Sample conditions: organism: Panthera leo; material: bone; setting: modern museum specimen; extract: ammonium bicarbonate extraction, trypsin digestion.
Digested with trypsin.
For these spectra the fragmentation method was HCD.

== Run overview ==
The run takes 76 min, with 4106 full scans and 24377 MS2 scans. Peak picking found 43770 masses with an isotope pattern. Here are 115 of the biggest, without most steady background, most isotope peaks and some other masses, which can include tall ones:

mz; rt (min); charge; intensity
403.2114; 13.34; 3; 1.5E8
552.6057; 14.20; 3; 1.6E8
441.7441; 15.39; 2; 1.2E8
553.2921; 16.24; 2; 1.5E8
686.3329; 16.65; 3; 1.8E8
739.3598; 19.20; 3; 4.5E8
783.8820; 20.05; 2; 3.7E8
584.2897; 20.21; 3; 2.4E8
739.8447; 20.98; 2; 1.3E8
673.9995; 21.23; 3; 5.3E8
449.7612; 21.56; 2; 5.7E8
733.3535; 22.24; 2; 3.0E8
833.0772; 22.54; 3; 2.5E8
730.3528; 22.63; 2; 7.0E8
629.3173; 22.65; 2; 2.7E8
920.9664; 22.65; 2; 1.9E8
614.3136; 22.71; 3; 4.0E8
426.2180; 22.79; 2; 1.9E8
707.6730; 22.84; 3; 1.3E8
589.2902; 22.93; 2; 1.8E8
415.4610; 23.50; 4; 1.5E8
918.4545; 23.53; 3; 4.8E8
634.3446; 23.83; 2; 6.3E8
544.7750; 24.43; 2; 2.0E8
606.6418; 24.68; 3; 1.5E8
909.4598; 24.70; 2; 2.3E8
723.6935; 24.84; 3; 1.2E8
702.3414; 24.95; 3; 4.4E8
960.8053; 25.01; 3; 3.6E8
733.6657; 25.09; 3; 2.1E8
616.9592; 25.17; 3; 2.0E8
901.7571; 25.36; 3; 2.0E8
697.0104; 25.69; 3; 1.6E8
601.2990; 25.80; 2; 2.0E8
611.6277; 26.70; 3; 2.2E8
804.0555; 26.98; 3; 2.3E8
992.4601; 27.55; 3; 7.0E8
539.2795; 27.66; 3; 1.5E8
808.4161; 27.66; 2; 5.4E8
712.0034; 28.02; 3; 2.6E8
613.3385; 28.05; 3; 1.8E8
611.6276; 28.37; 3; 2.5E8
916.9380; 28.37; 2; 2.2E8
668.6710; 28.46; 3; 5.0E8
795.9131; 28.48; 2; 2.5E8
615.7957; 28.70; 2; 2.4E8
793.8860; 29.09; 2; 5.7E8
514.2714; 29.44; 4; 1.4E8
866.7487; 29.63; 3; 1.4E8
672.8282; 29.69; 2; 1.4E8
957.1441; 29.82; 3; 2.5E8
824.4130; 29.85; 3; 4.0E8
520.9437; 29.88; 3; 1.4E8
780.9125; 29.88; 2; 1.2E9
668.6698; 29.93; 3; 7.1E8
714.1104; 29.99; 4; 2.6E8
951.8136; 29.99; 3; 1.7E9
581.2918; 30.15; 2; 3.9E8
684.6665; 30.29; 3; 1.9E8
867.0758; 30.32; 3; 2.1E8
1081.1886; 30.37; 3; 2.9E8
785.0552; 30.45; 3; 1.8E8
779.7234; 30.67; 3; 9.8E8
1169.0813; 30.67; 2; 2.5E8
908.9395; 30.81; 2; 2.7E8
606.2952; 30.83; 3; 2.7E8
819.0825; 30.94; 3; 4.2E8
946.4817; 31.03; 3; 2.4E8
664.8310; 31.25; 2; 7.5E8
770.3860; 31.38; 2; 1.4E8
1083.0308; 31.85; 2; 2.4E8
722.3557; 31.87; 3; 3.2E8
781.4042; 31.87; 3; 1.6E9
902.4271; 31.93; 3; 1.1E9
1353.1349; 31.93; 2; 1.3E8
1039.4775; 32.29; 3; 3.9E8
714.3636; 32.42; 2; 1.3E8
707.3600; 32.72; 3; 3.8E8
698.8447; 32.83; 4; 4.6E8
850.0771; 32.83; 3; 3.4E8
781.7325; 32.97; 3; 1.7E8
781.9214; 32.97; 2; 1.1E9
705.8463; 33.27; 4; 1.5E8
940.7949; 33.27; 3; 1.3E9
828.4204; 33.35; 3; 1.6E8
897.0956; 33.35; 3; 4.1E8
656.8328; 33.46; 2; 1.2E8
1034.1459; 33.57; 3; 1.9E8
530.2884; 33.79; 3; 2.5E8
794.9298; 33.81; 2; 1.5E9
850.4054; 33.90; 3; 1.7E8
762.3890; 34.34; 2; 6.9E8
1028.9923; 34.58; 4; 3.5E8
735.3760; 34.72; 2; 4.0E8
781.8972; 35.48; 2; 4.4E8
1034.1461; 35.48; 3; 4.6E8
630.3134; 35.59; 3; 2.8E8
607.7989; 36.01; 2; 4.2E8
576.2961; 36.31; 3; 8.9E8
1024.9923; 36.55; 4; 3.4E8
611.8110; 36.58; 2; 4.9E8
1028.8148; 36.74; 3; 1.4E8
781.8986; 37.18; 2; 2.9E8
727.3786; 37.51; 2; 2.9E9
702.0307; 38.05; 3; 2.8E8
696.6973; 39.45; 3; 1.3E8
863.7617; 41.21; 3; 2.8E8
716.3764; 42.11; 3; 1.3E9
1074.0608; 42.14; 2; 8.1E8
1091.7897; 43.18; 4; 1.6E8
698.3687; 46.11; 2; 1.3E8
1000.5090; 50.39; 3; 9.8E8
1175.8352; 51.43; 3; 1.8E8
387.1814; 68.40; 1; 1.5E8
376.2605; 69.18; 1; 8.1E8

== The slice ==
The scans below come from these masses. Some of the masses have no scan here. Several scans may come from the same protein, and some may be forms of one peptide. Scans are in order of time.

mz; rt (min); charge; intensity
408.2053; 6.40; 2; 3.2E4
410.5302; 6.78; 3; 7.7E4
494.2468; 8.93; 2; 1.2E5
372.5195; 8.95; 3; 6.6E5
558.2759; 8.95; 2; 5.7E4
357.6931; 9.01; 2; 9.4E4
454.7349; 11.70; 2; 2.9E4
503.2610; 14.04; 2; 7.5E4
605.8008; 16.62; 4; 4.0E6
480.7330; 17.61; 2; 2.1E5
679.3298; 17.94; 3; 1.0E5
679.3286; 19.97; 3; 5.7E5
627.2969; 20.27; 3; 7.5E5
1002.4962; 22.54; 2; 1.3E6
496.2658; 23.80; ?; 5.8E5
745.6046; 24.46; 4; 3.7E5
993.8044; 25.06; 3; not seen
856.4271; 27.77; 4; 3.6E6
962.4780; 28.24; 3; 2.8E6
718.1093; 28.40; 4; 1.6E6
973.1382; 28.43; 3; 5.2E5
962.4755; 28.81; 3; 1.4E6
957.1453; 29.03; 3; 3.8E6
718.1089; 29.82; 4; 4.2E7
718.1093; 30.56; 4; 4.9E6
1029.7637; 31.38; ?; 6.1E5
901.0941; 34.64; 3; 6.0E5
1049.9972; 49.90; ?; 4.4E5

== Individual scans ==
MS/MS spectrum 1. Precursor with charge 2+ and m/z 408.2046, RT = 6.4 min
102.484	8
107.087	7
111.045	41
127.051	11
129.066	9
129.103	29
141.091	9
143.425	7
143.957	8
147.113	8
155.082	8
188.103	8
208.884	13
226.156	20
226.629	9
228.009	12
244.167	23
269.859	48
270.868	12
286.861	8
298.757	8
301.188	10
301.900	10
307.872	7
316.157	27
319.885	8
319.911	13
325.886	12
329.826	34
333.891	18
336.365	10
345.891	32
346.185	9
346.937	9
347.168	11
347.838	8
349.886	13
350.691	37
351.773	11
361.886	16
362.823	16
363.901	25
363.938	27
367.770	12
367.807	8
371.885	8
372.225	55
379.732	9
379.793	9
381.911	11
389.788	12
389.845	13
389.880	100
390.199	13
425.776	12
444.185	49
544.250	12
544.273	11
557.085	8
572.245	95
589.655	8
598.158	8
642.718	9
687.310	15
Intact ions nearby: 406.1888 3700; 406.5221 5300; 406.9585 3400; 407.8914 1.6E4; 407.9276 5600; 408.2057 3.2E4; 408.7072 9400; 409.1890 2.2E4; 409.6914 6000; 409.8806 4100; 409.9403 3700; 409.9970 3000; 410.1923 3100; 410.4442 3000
Matches:
* DRGDAGPK	0.99
Protein: Collagen type I alpha 1 chain (COL1A1, A0A8C8Y4U8, Panthera leo)
Peak identities: {"129.103": "y1-H2O", "147.113": "y1", "226.156": "y2-H2O", "244.167": "y2", "301.188": "y3", "350.691": "y7^2", "372.225": "y4", "444.185": "b4", "544.250": "a6", "544.273": "y6", "572.245": "b6"}

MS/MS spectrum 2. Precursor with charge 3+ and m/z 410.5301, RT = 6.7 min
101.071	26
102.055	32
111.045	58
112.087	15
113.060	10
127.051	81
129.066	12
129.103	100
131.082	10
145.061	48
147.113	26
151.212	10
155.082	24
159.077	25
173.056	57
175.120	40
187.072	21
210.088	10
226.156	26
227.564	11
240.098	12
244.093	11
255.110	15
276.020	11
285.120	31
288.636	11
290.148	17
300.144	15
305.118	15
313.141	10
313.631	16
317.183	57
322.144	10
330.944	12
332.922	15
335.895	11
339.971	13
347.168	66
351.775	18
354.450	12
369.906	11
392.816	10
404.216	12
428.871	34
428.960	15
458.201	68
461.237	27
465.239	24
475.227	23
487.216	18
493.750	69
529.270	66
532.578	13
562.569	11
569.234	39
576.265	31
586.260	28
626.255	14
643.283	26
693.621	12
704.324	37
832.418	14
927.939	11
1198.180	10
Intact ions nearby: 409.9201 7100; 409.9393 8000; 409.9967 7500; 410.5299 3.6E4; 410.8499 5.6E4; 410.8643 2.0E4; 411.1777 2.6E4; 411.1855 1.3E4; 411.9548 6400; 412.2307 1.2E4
Matches:
* GDAGPKGADGSP[Oxidation]GK	0.75
* something unlisted	0.25
Protein: Collagen type I alpha 1 chain (COL1A1, A0A8C8Y4U8, Panthera leo), if the peptide is right
Peak identities: {"129.103": "y1-H2O", "145.061": "a2", "147.113": "y1", "173.056": "b2", "244.093": "b3", "288.636": "y6^2", "317.183": "y3", "404.216": "y4", "461.237": "y5", "465.239": "y10^2", "493.750": "y11^2", "529.270": "y12^2", "576.265": "y6", "704.324": "y8", "832.418": "y9"}

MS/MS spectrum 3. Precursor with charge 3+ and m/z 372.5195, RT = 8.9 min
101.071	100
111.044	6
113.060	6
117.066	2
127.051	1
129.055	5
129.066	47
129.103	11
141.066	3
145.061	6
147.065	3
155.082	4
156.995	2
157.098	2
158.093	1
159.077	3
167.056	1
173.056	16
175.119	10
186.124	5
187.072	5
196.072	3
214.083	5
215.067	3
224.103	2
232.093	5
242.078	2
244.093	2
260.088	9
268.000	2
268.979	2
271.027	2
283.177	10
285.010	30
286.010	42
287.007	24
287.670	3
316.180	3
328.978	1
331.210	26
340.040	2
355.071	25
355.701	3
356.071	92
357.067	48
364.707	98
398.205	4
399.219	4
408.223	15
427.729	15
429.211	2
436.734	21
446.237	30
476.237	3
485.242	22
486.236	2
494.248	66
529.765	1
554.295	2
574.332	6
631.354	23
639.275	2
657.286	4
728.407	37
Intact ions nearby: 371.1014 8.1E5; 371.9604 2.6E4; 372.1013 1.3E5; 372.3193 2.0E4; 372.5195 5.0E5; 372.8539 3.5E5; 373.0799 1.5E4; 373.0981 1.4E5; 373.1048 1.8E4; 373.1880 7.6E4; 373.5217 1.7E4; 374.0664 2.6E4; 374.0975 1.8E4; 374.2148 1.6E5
Matches:
* GADGSPGKDGVR	0.99
Protein: Collagen type I alpha 1 chain (COL1A1, A0A8C8Y4U8, Panthera leo)
Peak identities: {"101.071": "a2", "117.066": "internal GS-CO", "127.051": "internal GS-H2O", "129.066": "b2", "129.103": "internal GV-CO", "145.061": "internal GS", "155.082": "internal PG", "157.098": "internal GV", "158.093": "y1-NH3", "159.077": "internal AD-CO", "173.056": "internal DG", "175.119": "y1", "186.124": "internal GK", "187.072": "internal AD", "242.078": "internal DGS-H2O", "244.093": "b3", "260.088": "internal DGS", "283.177": "internal PGK", "287.670": "y5^2", "316.180": "y6^2", "331.210": "y3", "355.701": "y7-H2O^2", "364.707": "y7^2", "398.205": "internal PGKD", "399.219": "y8-H2O^2", "408.223": "y8^2", "427.729": "y9-H2O^2", "429.211": "y4-NH3", "436.734": "y9^2", "446.237": "y4", "485.242": "y10-H2O^2", "494.248": "y10^2", "529.765": "y11^2", "554.295": "internal PGKDGV", "574.332": "y5", "631.354": "y6", "728.407": "y7"}

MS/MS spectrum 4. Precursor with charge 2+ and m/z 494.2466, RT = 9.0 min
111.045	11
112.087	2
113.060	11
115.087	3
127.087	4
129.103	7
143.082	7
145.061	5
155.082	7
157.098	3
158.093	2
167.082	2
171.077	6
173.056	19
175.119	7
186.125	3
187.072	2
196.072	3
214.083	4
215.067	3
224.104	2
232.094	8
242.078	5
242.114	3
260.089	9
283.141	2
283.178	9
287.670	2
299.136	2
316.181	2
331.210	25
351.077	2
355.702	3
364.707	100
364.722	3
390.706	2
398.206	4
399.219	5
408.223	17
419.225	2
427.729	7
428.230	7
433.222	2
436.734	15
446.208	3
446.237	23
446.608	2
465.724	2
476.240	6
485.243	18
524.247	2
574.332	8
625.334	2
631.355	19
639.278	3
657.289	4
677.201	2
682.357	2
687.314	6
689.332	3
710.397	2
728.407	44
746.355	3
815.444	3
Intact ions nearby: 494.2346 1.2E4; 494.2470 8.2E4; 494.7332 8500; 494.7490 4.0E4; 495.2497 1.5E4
Against scan 3, the neutral mass is about 128.06 Da lighter. The two peak together, so the shorter may have broken off the longer in the ion source. Recurring here: scan 3's y5, y5^2, y6, y6^2, y7, y7^2, y8^2 and y9^2.
Matches:
* DGSPGKDGVR	0.99
Protein: Collagen type I alpha 1 chain (COL1A1, A0A8C8Y4U8, Panthera leo)
Peak identities: {"112.087": "imm R-NH3", "127.087": "internal PG-CO", "129.103": "internal GV-CO", "145.061": "a2", "155.082": "internal PG", "157.098": "internal GV", "158.093": "y1-NH3", "173.056": "b2", "175.119": "y1", "186.125": "internal GK", "224.104": "internal GSP-H2O", "232.094": "a3", "242.078": "b3-H2O", "242.114": "internal GSP", "260.089": "b3", "283.178": "internal PGK", "287.670": "y5^2", "299.136": "internal GSPG", "316.181": "y6^2", "331.210": "y3", "355.702": "y7-H2O^2", "364.707": "y7^2", "398.206": "internal PGKD", "399.219": "y8-H2O^2", "408.223": "y8^2", "427.729": "y9-H2O^2", "428.230": "y4-H2O", "436.734": "y9^2", "446.237": "y4", "485.243": "precursor-H2O^2", "524.247": "b6-H2O", "574.332": "y5", "631.355": "y6", "639.278": "b7-H2O", "657.289": "b7", "710.397": "y7-H2O", "728.407": "y7", "815.444": "y8"}

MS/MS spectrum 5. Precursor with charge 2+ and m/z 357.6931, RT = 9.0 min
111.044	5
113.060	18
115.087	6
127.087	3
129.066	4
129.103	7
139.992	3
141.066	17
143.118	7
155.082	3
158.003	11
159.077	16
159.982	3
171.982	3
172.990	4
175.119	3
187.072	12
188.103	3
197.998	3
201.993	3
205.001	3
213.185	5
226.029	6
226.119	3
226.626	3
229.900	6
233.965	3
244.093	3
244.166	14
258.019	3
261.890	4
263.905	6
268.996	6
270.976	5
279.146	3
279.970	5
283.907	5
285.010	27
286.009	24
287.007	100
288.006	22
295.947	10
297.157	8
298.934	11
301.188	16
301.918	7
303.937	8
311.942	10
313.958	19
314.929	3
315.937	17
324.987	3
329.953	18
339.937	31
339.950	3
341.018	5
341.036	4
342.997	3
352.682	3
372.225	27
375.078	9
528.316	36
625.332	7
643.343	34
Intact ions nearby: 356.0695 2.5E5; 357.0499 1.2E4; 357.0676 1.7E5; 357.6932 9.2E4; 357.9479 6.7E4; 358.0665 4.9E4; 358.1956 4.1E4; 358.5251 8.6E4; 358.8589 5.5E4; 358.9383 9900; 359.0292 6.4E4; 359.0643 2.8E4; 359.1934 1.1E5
Matches:
* ADGVAGPK	0.99
Protein: Collagen type I alpha 1 chain (COL1A1, A0A8C8Y4U8, Panthera leo)
Peak identities: {"129.103": "y1-H2O", "159.077": "a2", "187.072": "b2", "226.119": "internal AGP", "244.093": "b3", "244.166": "y2", "301.188": "y3", "372.225": "y4", "528.316": "y6", "625.332": "y7-H2O", "643.343": "y7"}

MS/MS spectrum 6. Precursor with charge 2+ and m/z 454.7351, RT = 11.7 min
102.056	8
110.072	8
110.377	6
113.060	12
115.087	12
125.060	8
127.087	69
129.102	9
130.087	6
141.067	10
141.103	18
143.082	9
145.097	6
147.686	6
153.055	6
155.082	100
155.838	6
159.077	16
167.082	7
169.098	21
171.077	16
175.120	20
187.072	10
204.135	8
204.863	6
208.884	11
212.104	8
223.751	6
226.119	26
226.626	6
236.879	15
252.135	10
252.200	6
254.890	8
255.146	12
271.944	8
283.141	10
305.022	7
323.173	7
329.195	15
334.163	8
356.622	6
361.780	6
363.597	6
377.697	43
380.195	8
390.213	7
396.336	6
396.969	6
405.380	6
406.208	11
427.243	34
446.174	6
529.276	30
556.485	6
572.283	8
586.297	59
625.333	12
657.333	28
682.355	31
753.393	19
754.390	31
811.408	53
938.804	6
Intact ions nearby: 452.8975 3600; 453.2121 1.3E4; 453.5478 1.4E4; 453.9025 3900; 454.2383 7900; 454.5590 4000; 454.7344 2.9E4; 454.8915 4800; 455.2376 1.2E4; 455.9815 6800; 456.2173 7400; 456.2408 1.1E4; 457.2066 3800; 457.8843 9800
Matches:
* PGPAGPAGER	0.99
Protein: Collagen type I alpha 1 chain (COL1A1, A0A8C8Y4U8, Panthera leo)
Peak identities: {"102.056": "imm E", "127.087": "a2", "141.103": "internal PA-CO", "155.082": "b2", "159.077": "internal GE-CO", "169.098": "internal PA", "175.120": "y1", "187.072": "internal GE", "226.119": "internal GPA", "252.135": "b3", "283.141": "internal GPAG", "323.173": "b4", "377.697": "y8^2", "380.195": "b5", "406.208": "y9^2", "529.276": "y5", "586.297": "y6", "657.333": "y7", "754.390": "y8", "811.408": "y9"}

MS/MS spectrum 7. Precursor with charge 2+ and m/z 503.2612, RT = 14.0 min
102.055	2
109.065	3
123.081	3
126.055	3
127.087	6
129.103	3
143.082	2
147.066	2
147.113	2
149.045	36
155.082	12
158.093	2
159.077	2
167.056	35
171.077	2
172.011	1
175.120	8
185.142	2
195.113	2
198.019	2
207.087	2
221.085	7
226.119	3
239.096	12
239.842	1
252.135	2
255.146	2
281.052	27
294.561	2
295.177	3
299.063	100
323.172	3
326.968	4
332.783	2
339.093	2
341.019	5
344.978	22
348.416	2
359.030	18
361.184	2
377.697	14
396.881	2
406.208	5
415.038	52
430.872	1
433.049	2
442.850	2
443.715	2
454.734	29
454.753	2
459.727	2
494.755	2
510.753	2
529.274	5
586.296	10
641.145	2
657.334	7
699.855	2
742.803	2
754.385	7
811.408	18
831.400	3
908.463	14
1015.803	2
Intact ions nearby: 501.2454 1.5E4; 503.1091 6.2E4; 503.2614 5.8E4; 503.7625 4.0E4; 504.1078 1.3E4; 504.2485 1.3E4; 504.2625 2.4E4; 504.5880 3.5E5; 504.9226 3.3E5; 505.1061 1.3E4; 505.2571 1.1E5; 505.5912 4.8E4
Against scan 6, the neutral mass is about 97.05 Da heavier. Shared peaks include scan 6's y1, y5, y6, y7, y8, y8^2, y9 and y9^2. Moved by the same mass: scan 6's b2 to 252.135 (b3 here).
Matches:
* PPGPAGPAGER	0.99
Protein: Collagen type I alpha 1 chain (COL1A1, A0A8C8Y4U8, Panthera leo)
Peak identities: {"102.055": "imm E", "158.093": "y1-NH3", "175.120": "y1", "195.113": "b2", "226.119": "internal GPA", "252.135": "b3", "323.172": "internal PGPA", "361.184": "y3", "377.697": "y8^2", "406.208": "y9^2", "454.734": "y10^2", "529.274": "y5", "586.296": "y6", "657.334": "y7", "754.385": "y8", "811.408": "y9", "831.400": "b10", "908.463": "y10"}

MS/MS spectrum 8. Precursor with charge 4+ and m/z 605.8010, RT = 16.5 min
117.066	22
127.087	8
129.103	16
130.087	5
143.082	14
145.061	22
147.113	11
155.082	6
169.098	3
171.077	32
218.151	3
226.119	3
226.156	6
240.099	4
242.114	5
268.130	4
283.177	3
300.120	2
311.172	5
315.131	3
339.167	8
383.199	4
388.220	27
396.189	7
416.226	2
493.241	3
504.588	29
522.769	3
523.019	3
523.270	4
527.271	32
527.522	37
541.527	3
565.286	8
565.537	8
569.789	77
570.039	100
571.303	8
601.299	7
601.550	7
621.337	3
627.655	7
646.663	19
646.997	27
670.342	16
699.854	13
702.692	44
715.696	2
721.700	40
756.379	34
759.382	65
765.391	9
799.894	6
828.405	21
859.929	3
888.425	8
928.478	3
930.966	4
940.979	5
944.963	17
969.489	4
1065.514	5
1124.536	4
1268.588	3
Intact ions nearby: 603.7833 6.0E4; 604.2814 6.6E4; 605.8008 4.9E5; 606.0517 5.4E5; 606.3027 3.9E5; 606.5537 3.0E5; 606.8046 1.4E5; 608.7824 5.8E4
Matches:
* GSP[Oxidation]GPAGPKGSP[Oxidation]GEAGRP[Oxidation]GEAGLP[Oxidation]GAK	0.70
* something unlisted	0.30
Protein: Collagen type I alpha 1 chain (COL1A1, A0A8C8Y4U8, Panthera leo), if the peptide is right
Peak identities: {"117.066": "a2", "127.087": "internal GP-CO", "129.103": "y1-H2O", "130.087": "y1-NH3", "143.082": "internal P[Oxidation]G-CO", "145.061": "b2", "147.113": "y1", "155.082": "internal GP", "169.098": "internal PA", "171.077": "internal P[Oxidation]G", "218.151": "y2", "226.119": "internal GPA", "226.156": "internal PK", "240.099": "b3-H2O", "242.114": "internal P[Oxidation]GA", "268.130": "internal P[Oxidation]GP", "283.177": "internal GPK", "300.120": "internal P[Oxidation]GE", "315.131": "b4", "339.167": "internal P[Oxidation]GPA", "383.199": "b9^2", "388.220": "y4", "396.189": "internal P[Oxidation]GPAG", "493.241": "internal P[Oxidation]GPAGP", "504.588": "y16^3", "541.527": "y24^4", "569.789": "y25^4", "570.039": "y25^4 13C", "571.303": "y12^2", "601.299": "precursor-H2O^4", "601.550": "precursor-NH3^4", "627.655": "y20^3", "646.663": "y21^3", "646.997": "y21^3 13C", "670.342": "y22^3", "699.854": "y15^2", "702.692": "y23^3", "721.700": "y24^3", "756.379": "y16^2", "759.382": "y25^3", "765.391": "b9", "799.894": "y17^2", "828.405": "y18^2", "928.478": "y10", "940.979": "y20^2", "969.489": "y21^2"}

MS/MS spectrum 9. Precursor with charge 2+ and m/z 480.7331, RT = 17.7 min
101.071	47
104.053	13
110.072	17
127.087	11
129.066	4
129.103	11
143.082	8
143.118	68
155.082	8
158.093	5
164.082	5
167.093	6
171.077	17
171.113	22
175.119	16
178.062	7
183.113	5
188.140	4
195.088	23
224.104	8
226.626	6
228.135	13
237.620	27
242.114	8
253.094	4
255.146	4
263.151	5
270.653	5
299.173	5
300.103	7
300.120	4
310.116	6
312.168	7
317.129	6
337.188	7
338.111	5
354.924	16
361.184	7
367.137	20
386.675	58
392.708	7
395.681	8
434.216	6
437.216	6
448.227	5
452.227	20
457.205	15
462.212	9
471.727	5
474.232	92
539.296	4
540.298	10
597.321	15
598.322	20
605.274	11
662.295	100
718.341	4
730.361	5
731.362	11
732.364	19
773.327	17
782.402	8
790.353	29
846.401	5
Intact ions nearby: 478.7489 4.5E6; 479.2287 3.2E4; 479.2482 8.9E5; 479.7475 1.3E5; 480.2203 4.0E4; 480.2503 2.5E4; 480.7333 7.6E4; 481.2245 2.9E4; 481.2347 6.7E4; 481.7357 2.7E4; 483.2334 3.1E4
Matches:
* GLQGMP[Oxidation]GER	0.99
Protein: Collagen type I alpha 1 chain (COL1A1, A0A8C8Y4U8, Panthera leo)
Peak identities: {"101.071": "imm Q", "104.053": "imm M", "143.082": "internal P[Oxidation]G-CO", "143.118": "a2", "158.093": "y1-NH3", "171.077": "internal P[Oxidation]G", "171.113": "b2", "175.119": "y1", "237.620": "y4^2", "299.173": "b3", "300.120": "internal P[Oxidation]GE", "317.129": "internal QGM", "361.184": "y3", "386.675": "y7-H2O^2", "395.681": "y7^2", "452.227": "y8^2", "457.205": "y4-NH3", "471.727": "precursor-H2O^2", "474.232": "y4", "605.274": "y5", "662.295": "y6", "773.327": "y7-NH3", "790.353": "y7"}

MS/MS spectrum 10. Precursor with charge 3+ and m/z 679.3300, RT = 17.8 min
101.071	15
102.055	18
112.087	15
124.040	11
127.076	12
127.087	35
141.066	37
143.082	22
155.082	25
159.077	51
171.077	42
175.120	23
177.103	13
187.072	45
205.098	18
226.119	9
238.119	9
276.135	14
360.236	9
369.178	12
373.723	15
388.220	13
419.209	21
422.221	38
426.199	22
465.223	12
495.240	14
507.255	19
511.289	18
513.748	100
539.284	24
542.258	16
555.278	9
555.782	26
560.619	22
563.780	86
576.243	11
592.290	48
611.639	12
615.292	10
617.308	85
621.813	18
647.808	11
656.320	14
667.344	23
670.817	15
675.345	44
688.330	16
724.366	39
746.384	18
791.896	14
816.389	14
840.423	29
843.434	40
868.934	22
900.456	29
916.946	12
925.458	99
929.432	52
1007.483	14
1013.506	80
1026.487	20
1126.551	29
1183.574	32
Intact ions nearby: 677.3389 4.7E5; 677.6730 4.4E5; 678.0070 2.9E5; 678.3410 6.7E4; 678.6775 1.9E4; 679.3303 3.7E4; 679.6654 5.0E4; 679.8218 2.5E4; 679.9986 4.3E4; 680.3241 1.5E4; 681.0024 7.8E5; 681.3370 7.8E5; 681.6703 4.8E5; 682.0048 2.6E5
Matches:
* GEP[Oxidation]GPTGIQGP[Oxidation]P[Oxidation]GPAGEEGKR	0.90
Protein: Collagen type I alpha 1 chain (COL1A1, A0A8C8Y4U8, Panthera leo)
Peak identities: {"101.071": "imm Q", "102.055": "imm E", "112.087": "imm R-NH3", "127.087": "internal GP-CO", "143.082": "internal P[Oxidation]G-CO", "155.082": "internal GP", "159.077": "a2", "171.077": "internal P[Oxidation]G", "175.120": "y1", "187.072": "b2", "226.119": "internal GPA", "360.236": "y3", "369.178": "internal P[Oxidation]GPT", "422.221": "y8^2", "426.199": "internal P[Oxidation]GPTG", "507.255": "y10^2", "539.284": "internal P[Oxidation]GPTGI", "563.780": "y11^2", "592.290": "y12^2", "617.308": "y19^3", "647.808": "y13-NH3^2", "656.320": "y13^2", "675.345": "y6", "746.384": "y7", "791.896": "y16^2", "840.423": "y17^2", "843.434": "y8", "868.934": "y18^2", "900.456": "y9", "916.946": "y19-NH3^2", "925.458": "y19^2", "1013.506": "y10", "1126.551": "y11", "1183.574": "y12"}

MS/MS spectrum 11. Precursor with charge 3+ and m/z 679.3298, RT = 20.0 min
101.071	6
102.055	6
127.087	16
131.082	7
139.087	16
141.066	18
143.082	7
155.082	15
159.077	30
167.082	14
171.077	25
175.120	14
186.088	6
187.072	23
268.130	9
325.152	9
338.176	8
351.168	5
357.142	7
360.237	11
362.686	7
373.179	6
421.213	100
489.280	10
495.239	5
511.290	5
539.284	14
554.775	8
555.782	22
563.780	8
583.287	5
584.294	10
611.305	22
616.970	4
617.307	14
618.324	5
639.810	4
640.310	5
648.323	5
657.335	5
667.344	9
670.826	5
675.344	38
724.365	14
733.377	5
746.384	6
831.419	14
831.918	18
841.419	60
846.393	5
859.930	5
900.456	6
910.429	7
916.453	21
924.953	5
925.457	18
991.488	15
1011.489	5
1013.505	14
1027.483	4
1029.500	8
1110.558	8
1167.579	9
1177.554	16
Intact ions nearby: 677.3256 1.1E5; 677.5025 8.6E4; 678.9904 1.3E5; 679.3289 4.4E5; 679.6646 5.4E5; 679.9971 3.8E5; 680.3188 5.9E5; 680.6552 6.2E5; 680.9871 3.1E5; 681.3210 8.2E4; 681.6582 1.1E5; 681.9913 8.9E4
The same precursor as scan 10, but 2 min later. A modification may sit on another residue here, which would move the fragments between the two sites. Recurring here: scan 10's y1, y3, y6, y7, y9, y10, y19^2 and y19^3.
Matches:
* GEP[Oxidation]GP[Oxidation]TGIQGPP[Oxidation]GPAGEEGKR	0.70
* GEP[Oxidation]GP[Oxidation]TGIQGPPGP[Oxidation]AGEEGKR	0.05
* something unlisted	0.25
Protein: Collagen type I alpha 1 chain (COL1A1, A0A8C8Y4U8, Panthera leo), if the peptide is right
Peak identities, assuming the first: {"101.071": "imm Q", "102.055": "imm E", "159.077": "a2", "175.120": "y1", "187.072": "b2", "268.130": "internal GPP[Oxidation]", "325.152": "internal GPP[Oxidation]G", "338.176": "y6^2", "357.142": "b4", "360.237": "y3", "489.280": "y4", "555.782": "y11^2", "584.294": "y12^2", "617.307": "y19^3", "618.324": "y5", "639.810": "y13-NH3^2", "640.310": "y13-NH3^2 13C", "648.323": "y13^2", "657.335": "y6-H2O", "675.344": "y6", "724.365": "y15-H2O^2", "733.377": "y15^2", "746.384": "y7", "831.419": "y17-H2O^2", "831.918": "y17-NH3^2", "859.930": "y18-H2O^2", "900.456": "y9", "916.453": "y19-H2O^2", "925.457": "y19^2", "1013.505": "y10", "1110.558": "y11", "1167.579": "y12"}

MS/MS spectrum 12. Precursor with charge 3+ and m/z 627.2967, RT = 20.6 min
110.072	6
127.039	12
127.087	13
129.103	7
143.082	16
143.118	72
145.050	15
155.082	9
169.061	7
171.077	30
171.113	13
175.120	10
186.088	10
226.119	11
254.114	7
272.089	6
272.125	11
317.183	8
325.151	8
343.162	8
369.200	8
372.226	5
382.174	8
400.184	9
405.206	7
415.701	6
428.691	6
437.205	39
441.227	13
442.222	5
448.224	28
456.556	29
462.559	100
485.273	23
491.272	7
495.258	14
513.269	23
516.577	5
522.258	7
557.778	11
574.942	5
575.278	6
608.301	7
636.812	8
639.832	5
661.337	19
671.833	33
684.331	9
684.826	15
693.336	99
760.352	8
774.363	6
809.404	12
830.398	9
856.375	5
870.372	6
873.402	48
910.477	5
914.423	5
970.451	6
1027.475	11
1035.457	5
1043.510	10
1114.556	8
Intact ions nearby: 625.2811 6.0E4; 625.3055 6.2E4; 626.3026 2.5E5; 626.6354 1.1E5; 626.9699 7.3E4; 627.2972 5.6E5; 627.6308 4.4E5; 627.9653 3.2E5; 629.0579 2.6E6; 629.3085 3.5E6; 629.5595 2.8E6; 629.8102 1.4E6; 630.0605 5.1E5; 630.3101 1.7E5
Matches:
* GEP[Oxidation]GPTGIQGPP[Oxidation]GP[Oxidation]AGEEGK	0.35
* something unlisted	0.65
Protein: Collagen type I alpha 1 chain (COL1A1, A0A8C8Y4U8, Panthera leo), if the peptide is right
Peak identities: {"129.103": "y1-H2O", "169.061": "b2-H2O", "272.125": "a3", "343.162": "y7-H2O^2", "428.691": "y9-NH3^2", "437.205": "y9^2", "760.352": "y8", "856.375": "y9-NH3", "873.402": "y9", "970.451": "y10", "1027.475": "y11"}

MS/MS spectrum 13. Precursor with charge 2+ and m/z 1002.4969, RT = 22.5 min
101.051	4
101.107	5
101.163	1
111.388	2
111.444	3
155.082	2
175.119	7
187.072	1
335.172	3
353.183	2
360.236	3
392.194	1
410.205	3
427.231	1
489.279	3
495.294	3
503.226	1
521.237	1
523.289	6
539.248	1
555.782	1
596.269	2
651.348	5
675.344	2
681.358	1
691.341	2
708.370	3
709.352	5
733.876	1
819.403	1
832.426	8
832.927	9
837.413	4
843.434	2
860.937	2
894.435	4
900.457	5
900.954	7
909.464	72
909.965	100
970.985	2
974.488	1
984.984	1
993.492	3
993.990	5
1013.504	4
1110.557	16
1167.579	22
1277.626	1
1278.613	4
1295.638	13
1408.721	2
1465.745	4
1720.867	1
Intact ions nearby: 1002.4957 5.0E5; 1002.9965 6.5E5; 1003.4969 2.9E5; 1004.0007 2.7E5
Against scan 10, this peptide measures about 31.99 Da lighter. Recurring here: scan 10's b2, y1, y3, y6, y8, y9 and y10. Shifted by that mass, divided by the ion's charge: that scan's y19^2 to 909.464.
Matches:
* GEPGPTGIQGPP[Oxidation]GPAGEEGKR	0.75
* something unlisted	0.25
Protein: Collagen type I alpha 1 chain (COL1A1, A0A8C8Y4U8, Panthera leo), if the peptide is right
Peak identities: {"101.107": "imm K", "155.082": "internal PG", "175.119": "y1", "187.072": "b2", "353.183": "internal PGPT", "360.236": "y3", "410.205": "internal PGPTG", "489.279": "y4", "521.237": "b6-H2O", "523.289": "internal PGPTGI", "539.248": "b6", "555.782": "y11^2", "596.269": "b7", "675.344": "y6", "681.358": "a8", "691.341": "b8-H2O", "709.352": "b8", "819.403": "b9-H2O", "832.426": "y17^2", "832.927": "y17^2 13C", "837.413": "b9", "843.434": "y8", "860.937": "y18^2", "894.435": "b10", "900.457": "y9", "900.954": "y19-NH3^2", "909.464": "y19^2", "909.965": "y19^2 13C", "993.492": "precursor-H2O^2", "993.990": "precursor-NH3^2", "1013.504": "y10", "1110.557": "y11", "1167.579": "y12", "1277.626": "y13-H2O", "1278.613": "y13-NH3", "1295.638": "y13", "1408.721": "y14", "1465.745": "y15", "1720.867": "y18"}

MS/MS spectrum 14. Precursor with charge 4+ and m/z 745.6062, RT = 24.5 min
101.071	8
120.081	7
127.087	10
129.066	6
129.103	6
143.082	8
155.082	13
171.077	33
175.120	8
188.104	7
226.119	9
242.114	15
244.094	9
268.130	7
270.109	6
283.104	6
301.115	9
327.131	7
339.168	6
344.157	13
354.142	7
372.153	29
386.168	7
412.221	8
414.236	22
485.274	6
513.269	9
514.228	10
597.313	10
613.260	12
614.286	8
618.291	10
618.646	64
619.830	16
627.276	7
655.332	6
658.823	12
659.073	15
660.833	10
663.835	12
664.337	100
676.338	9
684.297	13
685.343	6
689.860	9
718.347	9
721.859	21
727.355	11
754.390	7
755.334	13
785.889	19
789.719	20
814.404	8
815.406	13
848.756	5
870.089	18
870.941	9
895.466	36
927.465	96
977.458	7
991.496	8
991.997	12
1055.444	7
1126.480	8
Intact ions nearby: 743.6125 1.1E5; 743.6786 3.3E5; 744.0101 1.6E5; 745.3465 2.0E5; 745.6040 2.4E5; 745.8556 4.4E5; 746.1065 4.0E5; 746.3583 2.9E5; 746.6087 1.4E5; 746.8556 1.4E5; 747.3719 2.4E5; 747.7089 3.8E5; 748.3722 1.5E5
Matches:
* GDAGAP[Oxidation]GAP[Oxidation]GSQGAP[Oxidation]GLQGM[Oxidation]P[Oxidation]GERGAAGLP[Oxidation]GPK	0.35
* something unlisted	0.65
Protein: Collagen type I alpha 1 chain (COL1A1, A0A8C8Y4U8, Panthera leo), if the peptide is right
Peak identities: {"101.071": "imm Q", "127.087": "internal GP-CO", "129.066": "internal AG", "129.103": "y1-H2O", "143.082": "internal AA", "155.082": "internal GP", "171.077": "internal P[Oxidation]G", "242.114": "internal GAP[Oxidation]", "244.094": "b3", "268.130": "internal P[Oxidation]GP", "283.104": "b4-H2O", "301.115": "b4", "344.157": "a5", "354.142": "b5-H2O", "372.153": "b5", "386.168": "internal P[Oxidation]GSQ", "412.221": "internal P[Oxidation]GLQ", "414.236": "y4", "514.228": "internal P[Oxidation]GSQGA", "613.260": "b8", "618.646": "y19^3", "619.830": "y13^2", "689.860": "y15-CH4SO^2", "721.859": "y15^2", "785.889": "y16^2", "789.719": "y25^3", "870.089": "y28^3", "870.941": "y18^2", "895.466": "y19-CH4SO^2", "927.465": "y19^2", "991.496": "y21^2", "991.997": "y21^2 13C", "1055.444": "b13", "1126.480": "b14"}

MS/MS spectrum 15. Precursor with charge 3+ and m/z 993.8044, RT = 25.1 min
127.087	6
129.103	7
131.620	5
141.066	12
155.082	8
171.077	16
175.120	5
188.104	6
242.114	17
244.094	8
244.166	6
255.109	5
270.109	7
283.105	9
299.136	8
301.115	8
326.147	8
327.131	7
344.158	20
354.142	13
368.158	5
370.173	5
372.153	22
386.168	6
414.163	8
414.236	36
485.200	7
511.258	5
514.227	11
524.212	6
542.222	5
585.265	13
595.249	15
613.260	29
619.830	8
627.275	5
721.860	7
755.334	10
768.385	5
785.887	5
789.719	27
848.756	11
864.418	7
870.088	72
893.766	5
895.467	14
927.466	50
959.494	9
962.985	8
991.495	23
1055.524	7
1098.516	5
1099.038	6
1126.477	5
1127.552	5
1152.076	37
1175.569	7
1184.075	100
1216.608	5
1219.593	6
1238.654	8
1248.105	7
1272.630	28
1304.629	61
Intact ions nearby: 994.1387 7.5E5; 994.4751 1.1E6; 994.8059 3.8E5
Matches:
* GDAGAP[Oxidation]GAP[Oxidation]GSQGAP[Oxidation]GLQGM[Oxidation]P[Oxidation]GERGAAGLP[Oxidation]GPK	0.75
* something unlisted	0.25
Protein: Collagen type I alpha 1 chain (COL1A1, A0A8C8Y4U8, Panthera leo), if the peptide is right
Peak identities: {"127.087": "internal GP-CO", "129.103": "y1-H2O", "155.082": "internal GP", "171.077": "internal P[Oxidation]G", "242.114": "internal GAP[Oxidation]", "244.094": "b3", "244.166": "y2", "283.105": "b4-H2O", "299.136": "internal GAP[Oxidation]G", "301.115": "b4", "344.158": "a5", "354.142": "b5-H2O", "370.173": "internal QGAP[Oxidation]", "372.153": "b5", "386.168": "internal P[Oxidation]GSQ", "414.236": "y4", "485.200": "b6", "514.227": "a7", "524.212": "b7-H2O", "542.222": "b7", "585.265": "a8", "595.249": "b8-H2O", "613.260": "b8", "619.830": "y13^2", "721.860": "y15^2", "785.887": "y16^2", "895.467": "y19-CH4SO^2", "927.466": "y19^2", "959.494": "y21-CH4SO^2", "962.985": "y20^2", "991.495": "y21^2", "1055.524": "y22^2", "1099.038": "y23^2", "1126.477": "b14", "1127.552": "y24^2", "1152.076": "y25-CH4SO^2", "1175.569": "y25-NH3^2", "1184.075": "y25^2", "1219.593": "y26^2", "1238.654": "y13", "1248.105": "y27^2", "1272.630": "y28-CH4SO^2", "1304.629": "y28^2"}

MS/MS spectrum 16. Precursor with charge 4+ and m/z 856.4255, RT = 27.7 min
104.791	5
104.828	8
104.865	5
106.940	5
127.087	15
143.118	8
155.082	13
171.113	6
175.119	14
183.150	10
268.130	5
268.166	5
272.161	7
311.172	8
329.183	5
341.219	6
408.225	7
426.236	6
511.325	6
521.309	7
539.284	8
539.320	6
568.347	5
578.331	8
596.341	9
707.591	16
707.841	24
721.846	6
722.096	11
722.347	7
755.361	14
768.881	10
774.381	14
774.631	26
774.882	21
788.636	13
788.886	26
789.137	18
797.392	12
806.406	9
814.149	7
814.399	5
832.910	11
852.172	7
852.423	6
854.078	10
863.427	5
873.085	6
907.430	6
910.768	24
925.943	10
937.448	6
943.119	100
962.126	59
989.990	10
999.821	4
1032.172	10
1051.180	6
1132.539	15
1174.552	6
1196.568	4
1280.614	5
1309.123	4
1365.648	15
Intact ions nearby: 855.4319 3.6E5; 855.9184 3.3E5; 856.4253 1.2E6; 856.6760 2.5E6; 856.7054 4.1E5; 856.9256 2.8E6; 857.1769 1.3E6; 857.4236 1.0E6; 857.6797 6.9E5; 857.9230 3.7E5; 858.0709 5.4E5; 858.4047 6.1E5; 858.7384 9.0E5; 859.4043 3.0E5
Matches:
* GLTGPIGPP[Oxidation]GPAGAP[Oxidation]GDKGEAGPSGPAGPTGARGAP[Oxidation]GDR	0.30
* something unlisted	0.70
Protein: Collagen type I alpha 1 chain (COL1A1, A0A8C8Y4U8, Panthera leo), if the peptide is right
Peak identities: {"127.087": "internal GP-CO", "143.118": "a2", "155.082": "internal GP", "171.113": "b2", "175.119": "y1", "268.130": "internal GPP[Oxidation]", "268.166": "internal GPI", "272.161": "b3", "311.172": "b4-H2O", "329.183": "b4", "408.225": "b5-H2O", "426.236": "b5", "511.325": "a6", "521.309": "b6-H2O", "539.320": "b6", "568.347": "a7", "578.331": "b7-H2O", "596.341": "b7", "755.361": "y25^3", "768.881": "y17^2", "788.636": "y36^4", "788.886": "y36^4 13C", "789.137": "y36^4 13C2", "797.392": "y18^2", "806.406": "b19-H2O^2", "832.910": "y19^2", "852.172": "precursor-NH3^4", "852.423": "precursor-NH3^4 13C", "854.078": "y29^3", "873.085": "y30^3", "910.768": "y31^3", "925.943": "y21^2", "943.119": "y32^3", "962.126": "y33^3", "989.990": "y22^2", "999.821": "y34^3", "1032.172": "y35^3", "1051.180": "y36^3", "1132.539": "y25^2", "1196.568": "y27^2", "1280.614": "y29^2", "1309.123": "y30^2", "1365.648": "y31^2"}

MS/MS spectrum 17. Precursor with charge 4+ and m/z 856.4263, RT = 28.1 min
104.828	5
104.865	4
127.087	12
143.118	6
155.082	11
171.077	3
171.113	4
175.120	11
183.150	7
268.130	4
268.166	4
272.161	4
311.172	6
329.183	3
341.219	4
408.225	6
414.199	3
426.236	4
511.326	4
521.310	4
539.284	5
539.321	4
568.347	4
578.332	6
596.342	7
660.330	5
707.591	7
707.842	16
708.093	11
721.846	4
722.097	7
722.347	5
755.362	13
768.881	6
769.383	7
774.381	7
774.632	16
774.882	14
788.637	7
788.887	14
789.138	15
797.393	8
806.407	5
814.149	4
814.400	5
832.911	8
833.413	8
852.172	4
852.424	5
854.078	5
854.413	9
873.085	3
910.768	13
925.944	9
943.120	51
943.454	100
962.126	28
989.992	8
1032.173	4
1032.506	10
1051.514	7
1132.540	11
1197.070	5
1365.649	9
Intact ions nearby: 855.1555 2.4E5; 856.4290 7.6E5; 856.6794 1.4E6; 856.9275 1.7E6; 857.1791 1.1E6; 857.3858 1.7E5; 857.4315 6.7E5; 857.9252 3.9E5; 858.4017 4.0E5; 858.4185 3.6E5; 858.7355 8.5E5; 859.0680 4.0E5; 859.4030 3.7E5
Matches:
* GLTGPIGPP[Oxidation]GPAGAP[Oxidation]GDKGEAGPSGPAGPTGARGAP[Oxidation]GDR	0.30
* something unlisted	0.70
Protein: Collagen type I alpha 1 chain (COL1A1, A0A8C8Y4U8, Panthera leo), if the peptide is right
Peak identities: {"127.087": "internal GP-CO", "143.118": "a2", "155.082": "internal GP", "171.077": "internal P[Oxidation]G", "171.113": "b2", "175.120": "y1", "268.130": "internal GPP[Oxidation]", "268.166": "internal GPI", "272.161": "b3", "311.172": "b4-H2O", "329.183": "b4", "408.225": "b5-H2O", "414.199": "internal P[Oxidation]GDK", "426.236": "b5", "511.326": "a6", "521.310": "b6-H2O", "539.321": "b6", "568.347": "a7", "578.332": "b7-H2O", "596.342": "b7", "660.330": "y22^3", "755.362": "y25^3", "768.881": "y17^2", "769.383": "y17^2 13C", "788.637": "y36^4", "788.887": "y18-NH3^2", "797.393": "y18^2", "806.407": "b19-H2O^2", "832.911": "y19^2", "833.413": "y19^2 13C", "852.172": "precursor-NH3^4", "852.424": "precursor-NH3^4 13C", "854.078": "y29^3", "854.413": "y29^3 13C", "873.085": "y30^3", "910.768": "y31^3", "925.944": "y21^2", "943.120": "y32^3", "943.454": "y32^3 13C", "962.126": "y33^3", "989.992": "y22^2", "1032.173": "y35^3", "1032.506": "y35^3 13C", "1132.540": "y25^2", "1365.649": "y31^2"}

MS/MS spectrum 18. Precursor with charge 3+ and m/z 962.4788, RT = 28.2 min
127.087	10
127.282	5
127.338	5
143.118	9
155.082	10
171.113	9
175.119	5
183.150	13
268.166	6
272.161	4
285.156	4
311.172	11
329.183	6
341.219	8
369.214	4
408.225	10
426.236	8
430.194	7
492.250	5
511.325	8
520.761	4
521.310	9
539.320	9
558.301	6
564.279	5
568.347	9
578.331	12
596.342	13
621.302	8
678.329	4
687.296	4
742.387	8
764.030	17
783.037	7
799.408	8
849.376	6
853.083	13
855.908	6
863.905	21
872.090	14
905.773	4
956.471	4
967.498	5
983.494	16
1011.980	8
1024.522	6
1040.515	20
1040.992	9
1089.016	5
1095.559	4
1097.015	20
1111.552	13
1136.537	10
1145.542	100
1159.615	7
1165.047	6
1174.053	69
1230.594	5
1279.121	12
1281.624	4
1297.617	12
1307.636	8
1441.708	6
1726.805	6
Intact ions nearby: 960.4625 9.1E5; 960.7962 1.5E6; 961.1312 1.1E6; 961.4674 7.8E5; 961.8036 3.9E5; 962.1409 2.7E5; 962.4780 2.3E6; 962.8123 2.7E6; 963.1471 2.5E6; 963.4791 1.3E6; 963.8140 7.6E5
Matches:
* GLTGPIGPP[Oxidation]GP[Oxidation]AGAP[Oxidation]GDKGEAGPSGP[Oxidation]AGPTGAR	0.40
* something unlisted	0.60
Protein: Collagen type I alpha 1 chain (COL1A1, A0A8C8Y4U8, Panthera leo), if the peptide is right
Peak identities: {"127.087": "internal GP-CO", "143.118": "a2", "155.082": "internal GP", "171.113": "b2", "175.119": "y1", "268.166": "internal GPI", "272.161": "b3", "311.172": "b4-H2O", "329.183": "b4", "369.214": "internal LTGP", "408.225": "b5-H2O", "426.236": "b5", "430.194": "internal DKGE", "492.250": "y11^2", "511.325": "a6", "520.761": "y12^2", "521.310": "b6-H2O", "539.320": "b6", "558.301": "y6", "568.347": "a7", "578.331": "b7-H2O", "596.342": "b7", "742.387": "y8", "799.408": "y9", "855.908": "y19^2", "872.090": "y30^3", "905.773": "y31^3", "956.471": "precursor-H2O^3", "983.494": "y11", "1011.980": "y23^2", "1040.515": "y12", "1097.015": "y25^2", "1111.552": "y13", "1136.537": "y26-H2O^2", "1145.542": "y26^2", "1165.047": "y27-H2O^2", "1174.053": "y27^2", "1230.594": "y28^2", "1279.121": "y29^2", "1297.617": "y15", "1307.636": "y30^2"}

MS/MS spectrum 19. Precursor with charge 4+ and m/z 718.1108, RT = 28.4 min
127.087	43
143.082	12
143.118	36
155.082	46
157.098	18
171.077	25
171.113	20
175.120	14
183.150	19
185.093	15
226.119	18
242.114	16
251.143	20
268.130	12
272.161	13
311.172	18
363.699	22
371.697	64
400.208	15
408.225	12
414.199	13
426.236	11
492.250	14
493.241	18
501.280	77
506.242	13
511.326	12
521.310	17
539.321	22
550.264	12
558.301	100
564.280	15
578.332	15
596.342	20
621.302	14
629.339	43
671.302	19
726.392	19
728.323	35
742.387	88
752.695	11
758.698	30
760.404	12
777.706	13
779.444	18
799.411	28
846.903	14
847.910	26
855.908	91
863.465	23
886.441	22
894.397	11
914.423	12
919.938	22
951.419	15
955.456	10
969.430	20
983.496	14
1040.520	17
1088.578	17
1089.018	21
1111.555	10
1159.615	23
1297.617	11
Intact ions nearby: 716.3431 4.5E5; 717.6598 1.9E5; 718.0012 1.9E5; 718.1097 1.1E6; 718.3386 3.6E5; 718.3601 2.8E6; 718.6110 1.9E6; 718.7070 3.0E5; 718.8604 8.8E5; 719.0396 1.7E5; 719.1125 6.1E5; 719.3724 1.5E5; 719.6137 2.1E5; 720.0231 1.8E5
Matches:
* GLTGPIGPP[Oxidation]GPAGAP[Oxidation]GDKGEAGPSGP[Oxidation]AGPTGAR	0.70
* something unlisted	0.30
Protein: Collagen type I alpha 1 chain (COL1A1, A0A8C8Y4U8, Panthera leo), if the peptide is right
Peak identities: {"127.087": "internal GP-CO", "143.082": "internal P[Oxidation]G-CO", "143.118": "a2", "155.082": "internal GP", "157.098": "internal AP[Oxidation]-CO", "171.077": "internal P[Oxidation]G", "171.113": "b2", "175.120": "y1", "185.093": "internal AP[Oxidation]", "226.119": "internal GPA", "242.114": "internal GAP[Oxidation]", "251.143": "y5^2", "268.130": "internal GPP[Oxidation]", "272.161": "b3", "311.172": "b4-H2O", "371.697": "y8^2", "400.208": "y9^2", "408.225": "b5-H2O", "414.199": "internal P[Oxidation]GDK", "426.236": "b5", "492.250": "y11^2", "493.241": "internal PP[Oxidation]GPAG", "501.280": "y5", "511.326": "a6", "521.310": "b6-H2O", "539.321": "b6", "558.301": "y6", "578.332": "b7-H2O", "596.342": "b7", "629.339": "y7", "742.387": "y8", "758.698": "y26^3", "777.706": "y27^3", "799.411": "y9", "846.903": "y19-H2O^2", "855.908": "y19^2", "863.465": "b10", "886.441": "y10", "919.938": "y21^2", "955.456": "y22^2", "983.496": "y11", "1040.520": "y12", "1088.578": "b13", "1089.018": "y25^2", "1111.555": "y13", "1159.615": "b14", "1297.617": "y15"}

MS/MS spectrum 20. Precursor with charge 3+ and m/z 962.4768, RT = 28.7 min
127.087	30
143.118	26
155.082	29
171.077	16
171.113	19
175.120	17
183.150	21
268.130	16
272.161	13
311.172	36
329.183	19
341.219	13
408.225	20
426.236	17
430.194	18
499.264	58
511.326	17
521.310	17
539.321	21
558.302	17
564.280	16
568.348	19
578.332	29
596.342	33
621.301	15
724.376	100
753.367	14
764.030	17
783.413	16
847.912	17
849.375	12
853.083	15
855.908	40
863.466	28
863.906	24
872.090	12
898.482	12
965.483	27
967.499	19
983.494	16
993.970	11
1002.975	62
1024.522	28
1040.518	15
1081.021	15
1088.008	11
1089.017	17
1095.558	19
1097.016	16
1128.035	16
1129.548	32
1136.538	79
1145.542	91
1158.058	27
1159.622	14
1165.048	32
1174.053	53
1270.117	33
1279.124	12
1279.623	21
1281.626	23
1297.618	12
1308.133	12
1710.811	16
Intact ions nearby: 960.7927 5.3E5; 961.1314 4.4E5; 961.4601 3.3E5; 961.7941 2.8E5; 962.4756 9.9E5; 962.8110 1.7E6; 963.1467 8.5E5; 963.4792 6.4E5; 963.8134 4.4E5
Matches:
* GLTGPIGPP[Oxidation]GP[Oxidation]AGAP[Oxidation]GDKGEAGP[Oxidation]SGPAGPTGAR	0.25
* GLTGPIGP[Oxidation]P[Oxidation]GPAGAP[Oxidation]GDKGEAGP[Oxidation]SGPAGPTGAR	0.05
* something unlisted	0.70
Protein: Collagen type I alpha 1 chain (COL1A1, A0A8C8Y4U8, Panthera leo), if the peptide is right
Peak identities, assuming the first: {"127.087": "internal GP-CO", "143.118": "a2", "155.082": "internal GP", "171.077": "internal P[Oxidation]G", "171.113": "b2", "175.120": "y1", "268.130": "internal GPP[Oxidation]", "272.161": "b3", "311.172": "b4-H2O", "329.183": "b4", "408.225": "b5-H2O", "426.236": "b5", "430.194": "internal DKGE", "511.326": "a6", "521.310": "b6-H2O", "539.321": "b6", "558.302": "y6", "568.348": "a7", "578.332": "b7-H2O", "596.342": "b7", "783.413": "y9", "855.908": "y19^2", "863.466": "b10", "872.090": "y30^3", "965.483": "y11-H2O", "983.494": "y11", "1002.975": "y23-H2O^2", "1040.518": "y12", "1088.008": "y25-H2O^2", "1097.016": "y25^2", "1136.538": "y26-H2O^2", "1145.542": "y26^2", "1165.048": "y27-H2O^2", "1174.053": "y27^2", "1270.117": "y29-H2O^2", "1279.124": "y29^2", "1279.623": "y29^2 13C", "1297.618": "y15", "1710.811": "y19"}

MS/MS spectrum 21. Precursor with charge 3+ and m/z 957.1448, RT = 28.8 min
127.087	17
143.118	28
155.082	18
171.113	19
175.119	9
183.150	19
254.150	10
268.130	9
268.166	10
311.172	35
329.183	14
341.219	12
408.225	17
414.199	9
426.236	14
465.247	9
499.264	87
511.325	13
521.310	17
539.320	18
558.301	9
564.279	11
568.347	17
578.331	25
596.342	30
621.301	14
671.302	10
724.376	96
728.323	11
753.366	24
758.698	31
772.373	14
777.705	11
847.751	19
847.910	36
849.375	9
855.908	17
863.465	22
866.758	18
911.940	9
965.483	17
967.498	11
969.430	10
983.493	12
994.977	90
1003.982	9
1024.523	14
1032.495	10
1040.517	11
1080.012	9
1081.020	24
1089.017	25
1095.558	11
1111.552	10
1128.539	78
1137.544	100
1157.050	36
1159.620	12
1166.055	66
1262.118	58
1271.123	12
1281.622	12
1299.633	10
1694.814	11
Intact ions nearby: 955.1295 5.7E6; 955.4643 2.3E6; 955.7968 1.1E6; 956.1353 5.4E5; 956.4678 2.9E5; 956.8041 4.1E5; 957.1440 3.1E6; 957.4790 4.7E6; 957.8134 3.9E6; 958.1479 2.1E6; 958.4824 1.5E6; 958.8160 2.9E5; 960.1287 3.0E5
Matches: unidentified

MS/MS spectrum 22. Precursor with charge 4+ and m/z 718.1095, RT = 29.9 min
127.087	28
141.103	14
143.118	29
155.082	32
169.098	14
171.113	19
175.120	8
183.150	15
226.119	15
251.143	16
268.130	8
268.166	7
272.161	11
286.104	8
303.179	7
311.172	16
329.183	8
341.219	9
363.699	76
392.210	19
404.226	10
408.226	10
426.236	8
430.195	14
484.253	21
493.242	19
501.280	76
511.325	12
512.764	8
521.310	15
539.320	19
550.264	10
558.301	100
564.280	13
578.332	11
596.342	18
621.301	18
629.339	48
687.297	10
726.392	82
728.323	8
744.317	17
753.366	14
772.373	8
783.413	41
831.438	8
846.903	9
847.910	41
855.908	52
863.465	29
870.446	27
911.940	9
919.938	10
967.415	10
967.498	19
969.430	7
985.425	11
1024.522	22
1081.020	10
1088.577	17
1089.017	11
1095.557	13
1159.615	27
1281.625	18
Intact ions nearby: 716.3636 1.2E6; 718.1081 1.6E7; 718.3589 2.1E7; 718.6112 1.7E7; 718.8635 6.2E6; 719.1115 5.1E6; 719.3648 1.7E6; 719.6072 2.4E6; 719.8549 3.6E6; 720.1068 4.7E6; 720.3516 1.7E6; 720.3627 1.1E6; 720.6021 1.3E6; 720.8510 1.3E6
Matches:
* GLTGPIGPP[Oxidation]GP[Oxidation]AGAP[Oxidation]GDKGEAGPSGPAGPTGAR	0.30
* GLTGPIGP[Oxidation]P[Oxidation]GPAGAP[Oxidation]GDKGEAGPSGPAGPTGAR	0.05
* something unlisted	0.65
Protein: Collagen type I alpha 1 chain (COL1A1, A0A8C8Y4U8, Panthera leo), if the peptide is right
Peak identities, assuming the first: {"127.087": "internal GP-CO", "141.103": "internal PA-CO", "143.118": "a2", "155.082": "internal GP", "169.098": "internal PA", "171.113": "b2", "175.120": "y1", "226.119": "internal AGP", "251.143": "y5^2", "268.130": "internal GPP[Oxidation]", "268.166": "internal GPI", "272.161": "b3", "286.104": "internal P[Oxidation]GD", "303.179": "y3", "311.172": "b4-H2O", "329.183": "b4", "363.699": "y8^2", "392.210": "y9^2", "404.226": "y4", "408.226": "b5-H2O", "426.236": "b5", "430.195": "internal DKGE", "484.253": "y11^2", "501.280": "y5", "511.325": "a6", "512.764": "y12^2", "521.310": "b6-H2O", "539.320": "b6", "558.301": "y6", "578.332": "b7-H2O", "596.342": "b7", "629.339": "y7", "726.392": "y8", "783.413": "y9", "847.910": "y19^2", "863.465": "b10", "870.446": "y10", "911.940": "y21^2", "967.498": "y11", "1024.522": "y12", "1089.017": "y25^2", "1095.557": "y13", "1281.625": "y15"}

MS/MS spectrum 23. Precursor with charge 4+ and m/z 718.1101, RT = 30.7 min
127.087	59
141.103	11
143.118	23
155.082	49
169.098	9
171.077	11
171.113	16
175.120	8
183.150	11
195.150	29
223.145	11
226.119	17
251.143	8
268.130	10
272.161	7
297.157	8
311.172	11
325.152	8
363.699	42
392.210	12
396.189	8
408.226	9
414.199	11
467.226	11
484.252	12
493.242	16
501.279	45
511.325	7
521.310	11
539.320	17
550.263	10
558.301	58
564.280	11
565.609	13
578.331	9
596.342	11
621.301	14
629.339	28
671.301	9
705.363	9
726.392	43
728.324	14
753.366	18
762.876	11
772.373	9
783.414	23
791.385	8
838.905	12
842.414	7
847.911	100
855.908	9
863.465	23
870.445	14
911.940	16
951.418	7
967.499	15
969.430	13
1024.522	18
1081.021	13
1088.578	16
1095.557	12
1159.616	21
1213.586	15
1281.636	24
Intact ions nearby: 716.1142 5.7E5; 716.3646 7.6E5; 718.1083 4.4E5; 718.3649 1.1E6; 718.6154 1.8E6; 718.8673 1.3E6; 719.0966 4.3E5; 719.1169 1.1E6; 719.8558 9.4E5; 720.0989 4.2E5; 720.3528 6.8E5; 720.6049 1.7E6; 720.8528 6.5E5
Matches:
* GLTGPIGP[Oxidation]P[Oxidation]GPAGAP[Oxidation]GDKGEAGPSGPAGPTGAR	0.30
* GLTGPIGPP[Oxidation]GP[Oxidation]AGAP[Oxidation]GDKGEAGPSGPAGPTGAR	0.30
* GLTGPIGP[Oxidation]PGP[Oxidation]AGAP[Oxidation]GDKGEAGPSGPAGPTGAR	0.10
* something unlisted	0.30
Protein: Collagen type I alpha 1 chain (COL1A1, A0A8C8Y4U8, Panthera leo), if the peptide is right
Peak identities, assuming the first: {"127.087": "internal GP-CO", "141.103": "internal PA-CO", "143.118": "a2", "155.082": "internal GP", "169.098": "internal PA", "171.077": "internal GP[Oxidation]", "171.113": "b2", "175.120": "y1", "226.119": "internal GPA", "251.143": "y5^2", "268.130": "internal P[Oxidation]GP", "272.161": "b3", "297.157": "internal PAGA", "311.172": "b4-H2O", "363.699": "y8^2", "392.210": "y9^2", "396.189": "internal P[Oxidation]GPAG", "408.226": "b5-H2O", "414.199": "internal P[Oxidation]GDK", "467.226": "internal P[Oxidation]GPAGA", "484.252": "y11^2", "501.279": "y5", "511.325": "a6", "521.310": "b6-H2O", "539.320": "b6", "558.301": "y6", "565.609": "y19^3", "578.331": "b7-H2O", "596.342": "b7", "629.339": "y7", "705.363": "y16^2", "726.392": "y8", "762.876": "y17^2", "783.414": "y9", "791.385": "y18^2", "838.905": "y19-H2O^2", "847.911": "y19^2", "870.445": "y10", "911.940": "y21^2", "967.499": "y11", "1024.522": "y12", "1081.021": "y25^2", "1095.557": "y13", "1213.586": "y28-H2O^2"}

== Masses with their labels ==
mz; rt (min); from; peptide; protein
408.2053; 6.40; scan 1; DRGDAGPK; COL1A1
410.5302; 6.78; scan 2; GDAGPKGADGSP[Oxidation]GK (uncertain); COL1A1, if the peptide is right
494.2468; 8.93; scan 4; DGSPGKDGVR; COL1A1
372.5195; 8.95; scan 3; GADGSPGKDGVR; COL1A1
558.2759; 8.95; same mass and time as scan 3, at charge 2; GADGSPGKDGVR; COL1A1
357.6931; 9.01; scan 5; ADGVAGPK; COL1A1
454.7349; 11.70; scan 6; PGPAGPAGER; COL1A1
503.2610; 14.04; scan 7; PPGPAGPAGER; COL1A1
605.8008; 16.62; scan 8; GSP[Oxidation]GPAGPKGSP[Oxidation]GEAGRP[Oxidation]GEAGLP[Oxidation]GAK (uncertain); COL1A1, if the peptide is right
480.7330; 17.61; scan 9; GLQGMP[Oxidation]GER; COL1A1
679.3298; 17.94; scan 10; GEP[Oxidation]GPTGIQGP[Oxidation]P[Oxidation]GPAGEEGKR; COL1A1
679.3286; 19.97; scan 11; GEP[Oxidation]GP[Oxidation]TGIQGPP[Oxidation]GPAGEEGKR (uncertain); COL1A1, if the peptide is right
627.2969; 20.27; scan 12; GEP[Oxidation]GPTGIQGPP[Oxidation]GP[Oxidation]AGEEGK (only a guess); COL1A1, if the peptide is right
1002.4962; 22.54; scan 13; GEPGPTGIQGPP[Oxidation]GPAGEEGKR (uncertain); COL1A1, if the peptide is right
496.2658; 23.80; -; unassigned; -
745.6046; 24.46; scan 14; GDAGAP[Oxidation]GAP[Oxidation]GSQGAP[Oxidation]GLQGM[Oxidation]P[Oxidation]GERGAAGLP[Oxidation]GPK (only a guess); COL1A1, if the peptide is right
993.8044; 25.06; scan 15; GDAGAP[Oxidation]GAP[Oxidation]GSQGAP[Oxidation]GLQGM[Oxidation]P[Oxidation]GERGAAGLP[Oxidation]GPK (uncertain); COL1A1, if the peptide is right
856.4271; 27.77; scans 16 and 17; GLTGPIGPP[Oxidation]GPAGAP[Oxidation]GDKGEAGPSGPAGPTGARGAP[Oxidation]GDR (only a guess); COL1A1, if the peptide is right
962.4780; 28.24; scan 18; GLTGPIGPP[Oxidation]GP[Oxidation]AGAP[Oxidation]GDKGEAGPSGP[Oxidation]AGPTGAR (only a guess); COL1A1, if the peptide is right
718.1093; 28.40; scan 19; GLTGPIGPP[Oxidation]GPAGAP[Oxidation]GDKGEAGPSGP[Oxidation]AGPTGAR (uncertain); COL1A1, if the peptide is right
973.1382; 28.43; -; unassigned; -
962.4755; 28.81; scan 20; GLTGPIGPP[Oxidation]GP[Oxidation]AGAP[Oxidation]GDKGEAGP[Oxidation]SGPAGPTGAR (only a guess); COL1A1, if the peptide is right
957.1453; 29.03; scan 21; unassigned; -
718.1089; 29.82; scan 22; GLTGPIGPP[Oxidation]GP[Oxidation]AGAP[Oxidation]GDKGEAGPSGPAGPTGAR (only a guess); COL1A1, if the peptide is right
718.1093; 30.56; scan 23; GLTGPIGP[Oxidation]P[Oxidation]GPAGAP[Oxidation]GDKGEAGPSGPAGPTGAR (only a guess); COL1A1, if the peptide is right
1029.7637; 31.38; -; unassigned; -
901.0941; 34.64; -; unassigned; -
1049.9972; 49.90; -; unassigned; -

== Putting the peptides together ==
- Scans 1, 3, 4, 5, 6, 7, 9 and 10: 8 peptides of Collagen type I alpha 1 chain (COL1A1, A0A8C8Y4U8, Panthera leo). These scans cover residues 446-466, 495-502, 618-628, 722-730 and 741-760 of its 1461 residues. Scans 2, 8, 11, 12, 13, 14, 15, 16, 17, 18, 19, 20, 22 and 23 may belong here too.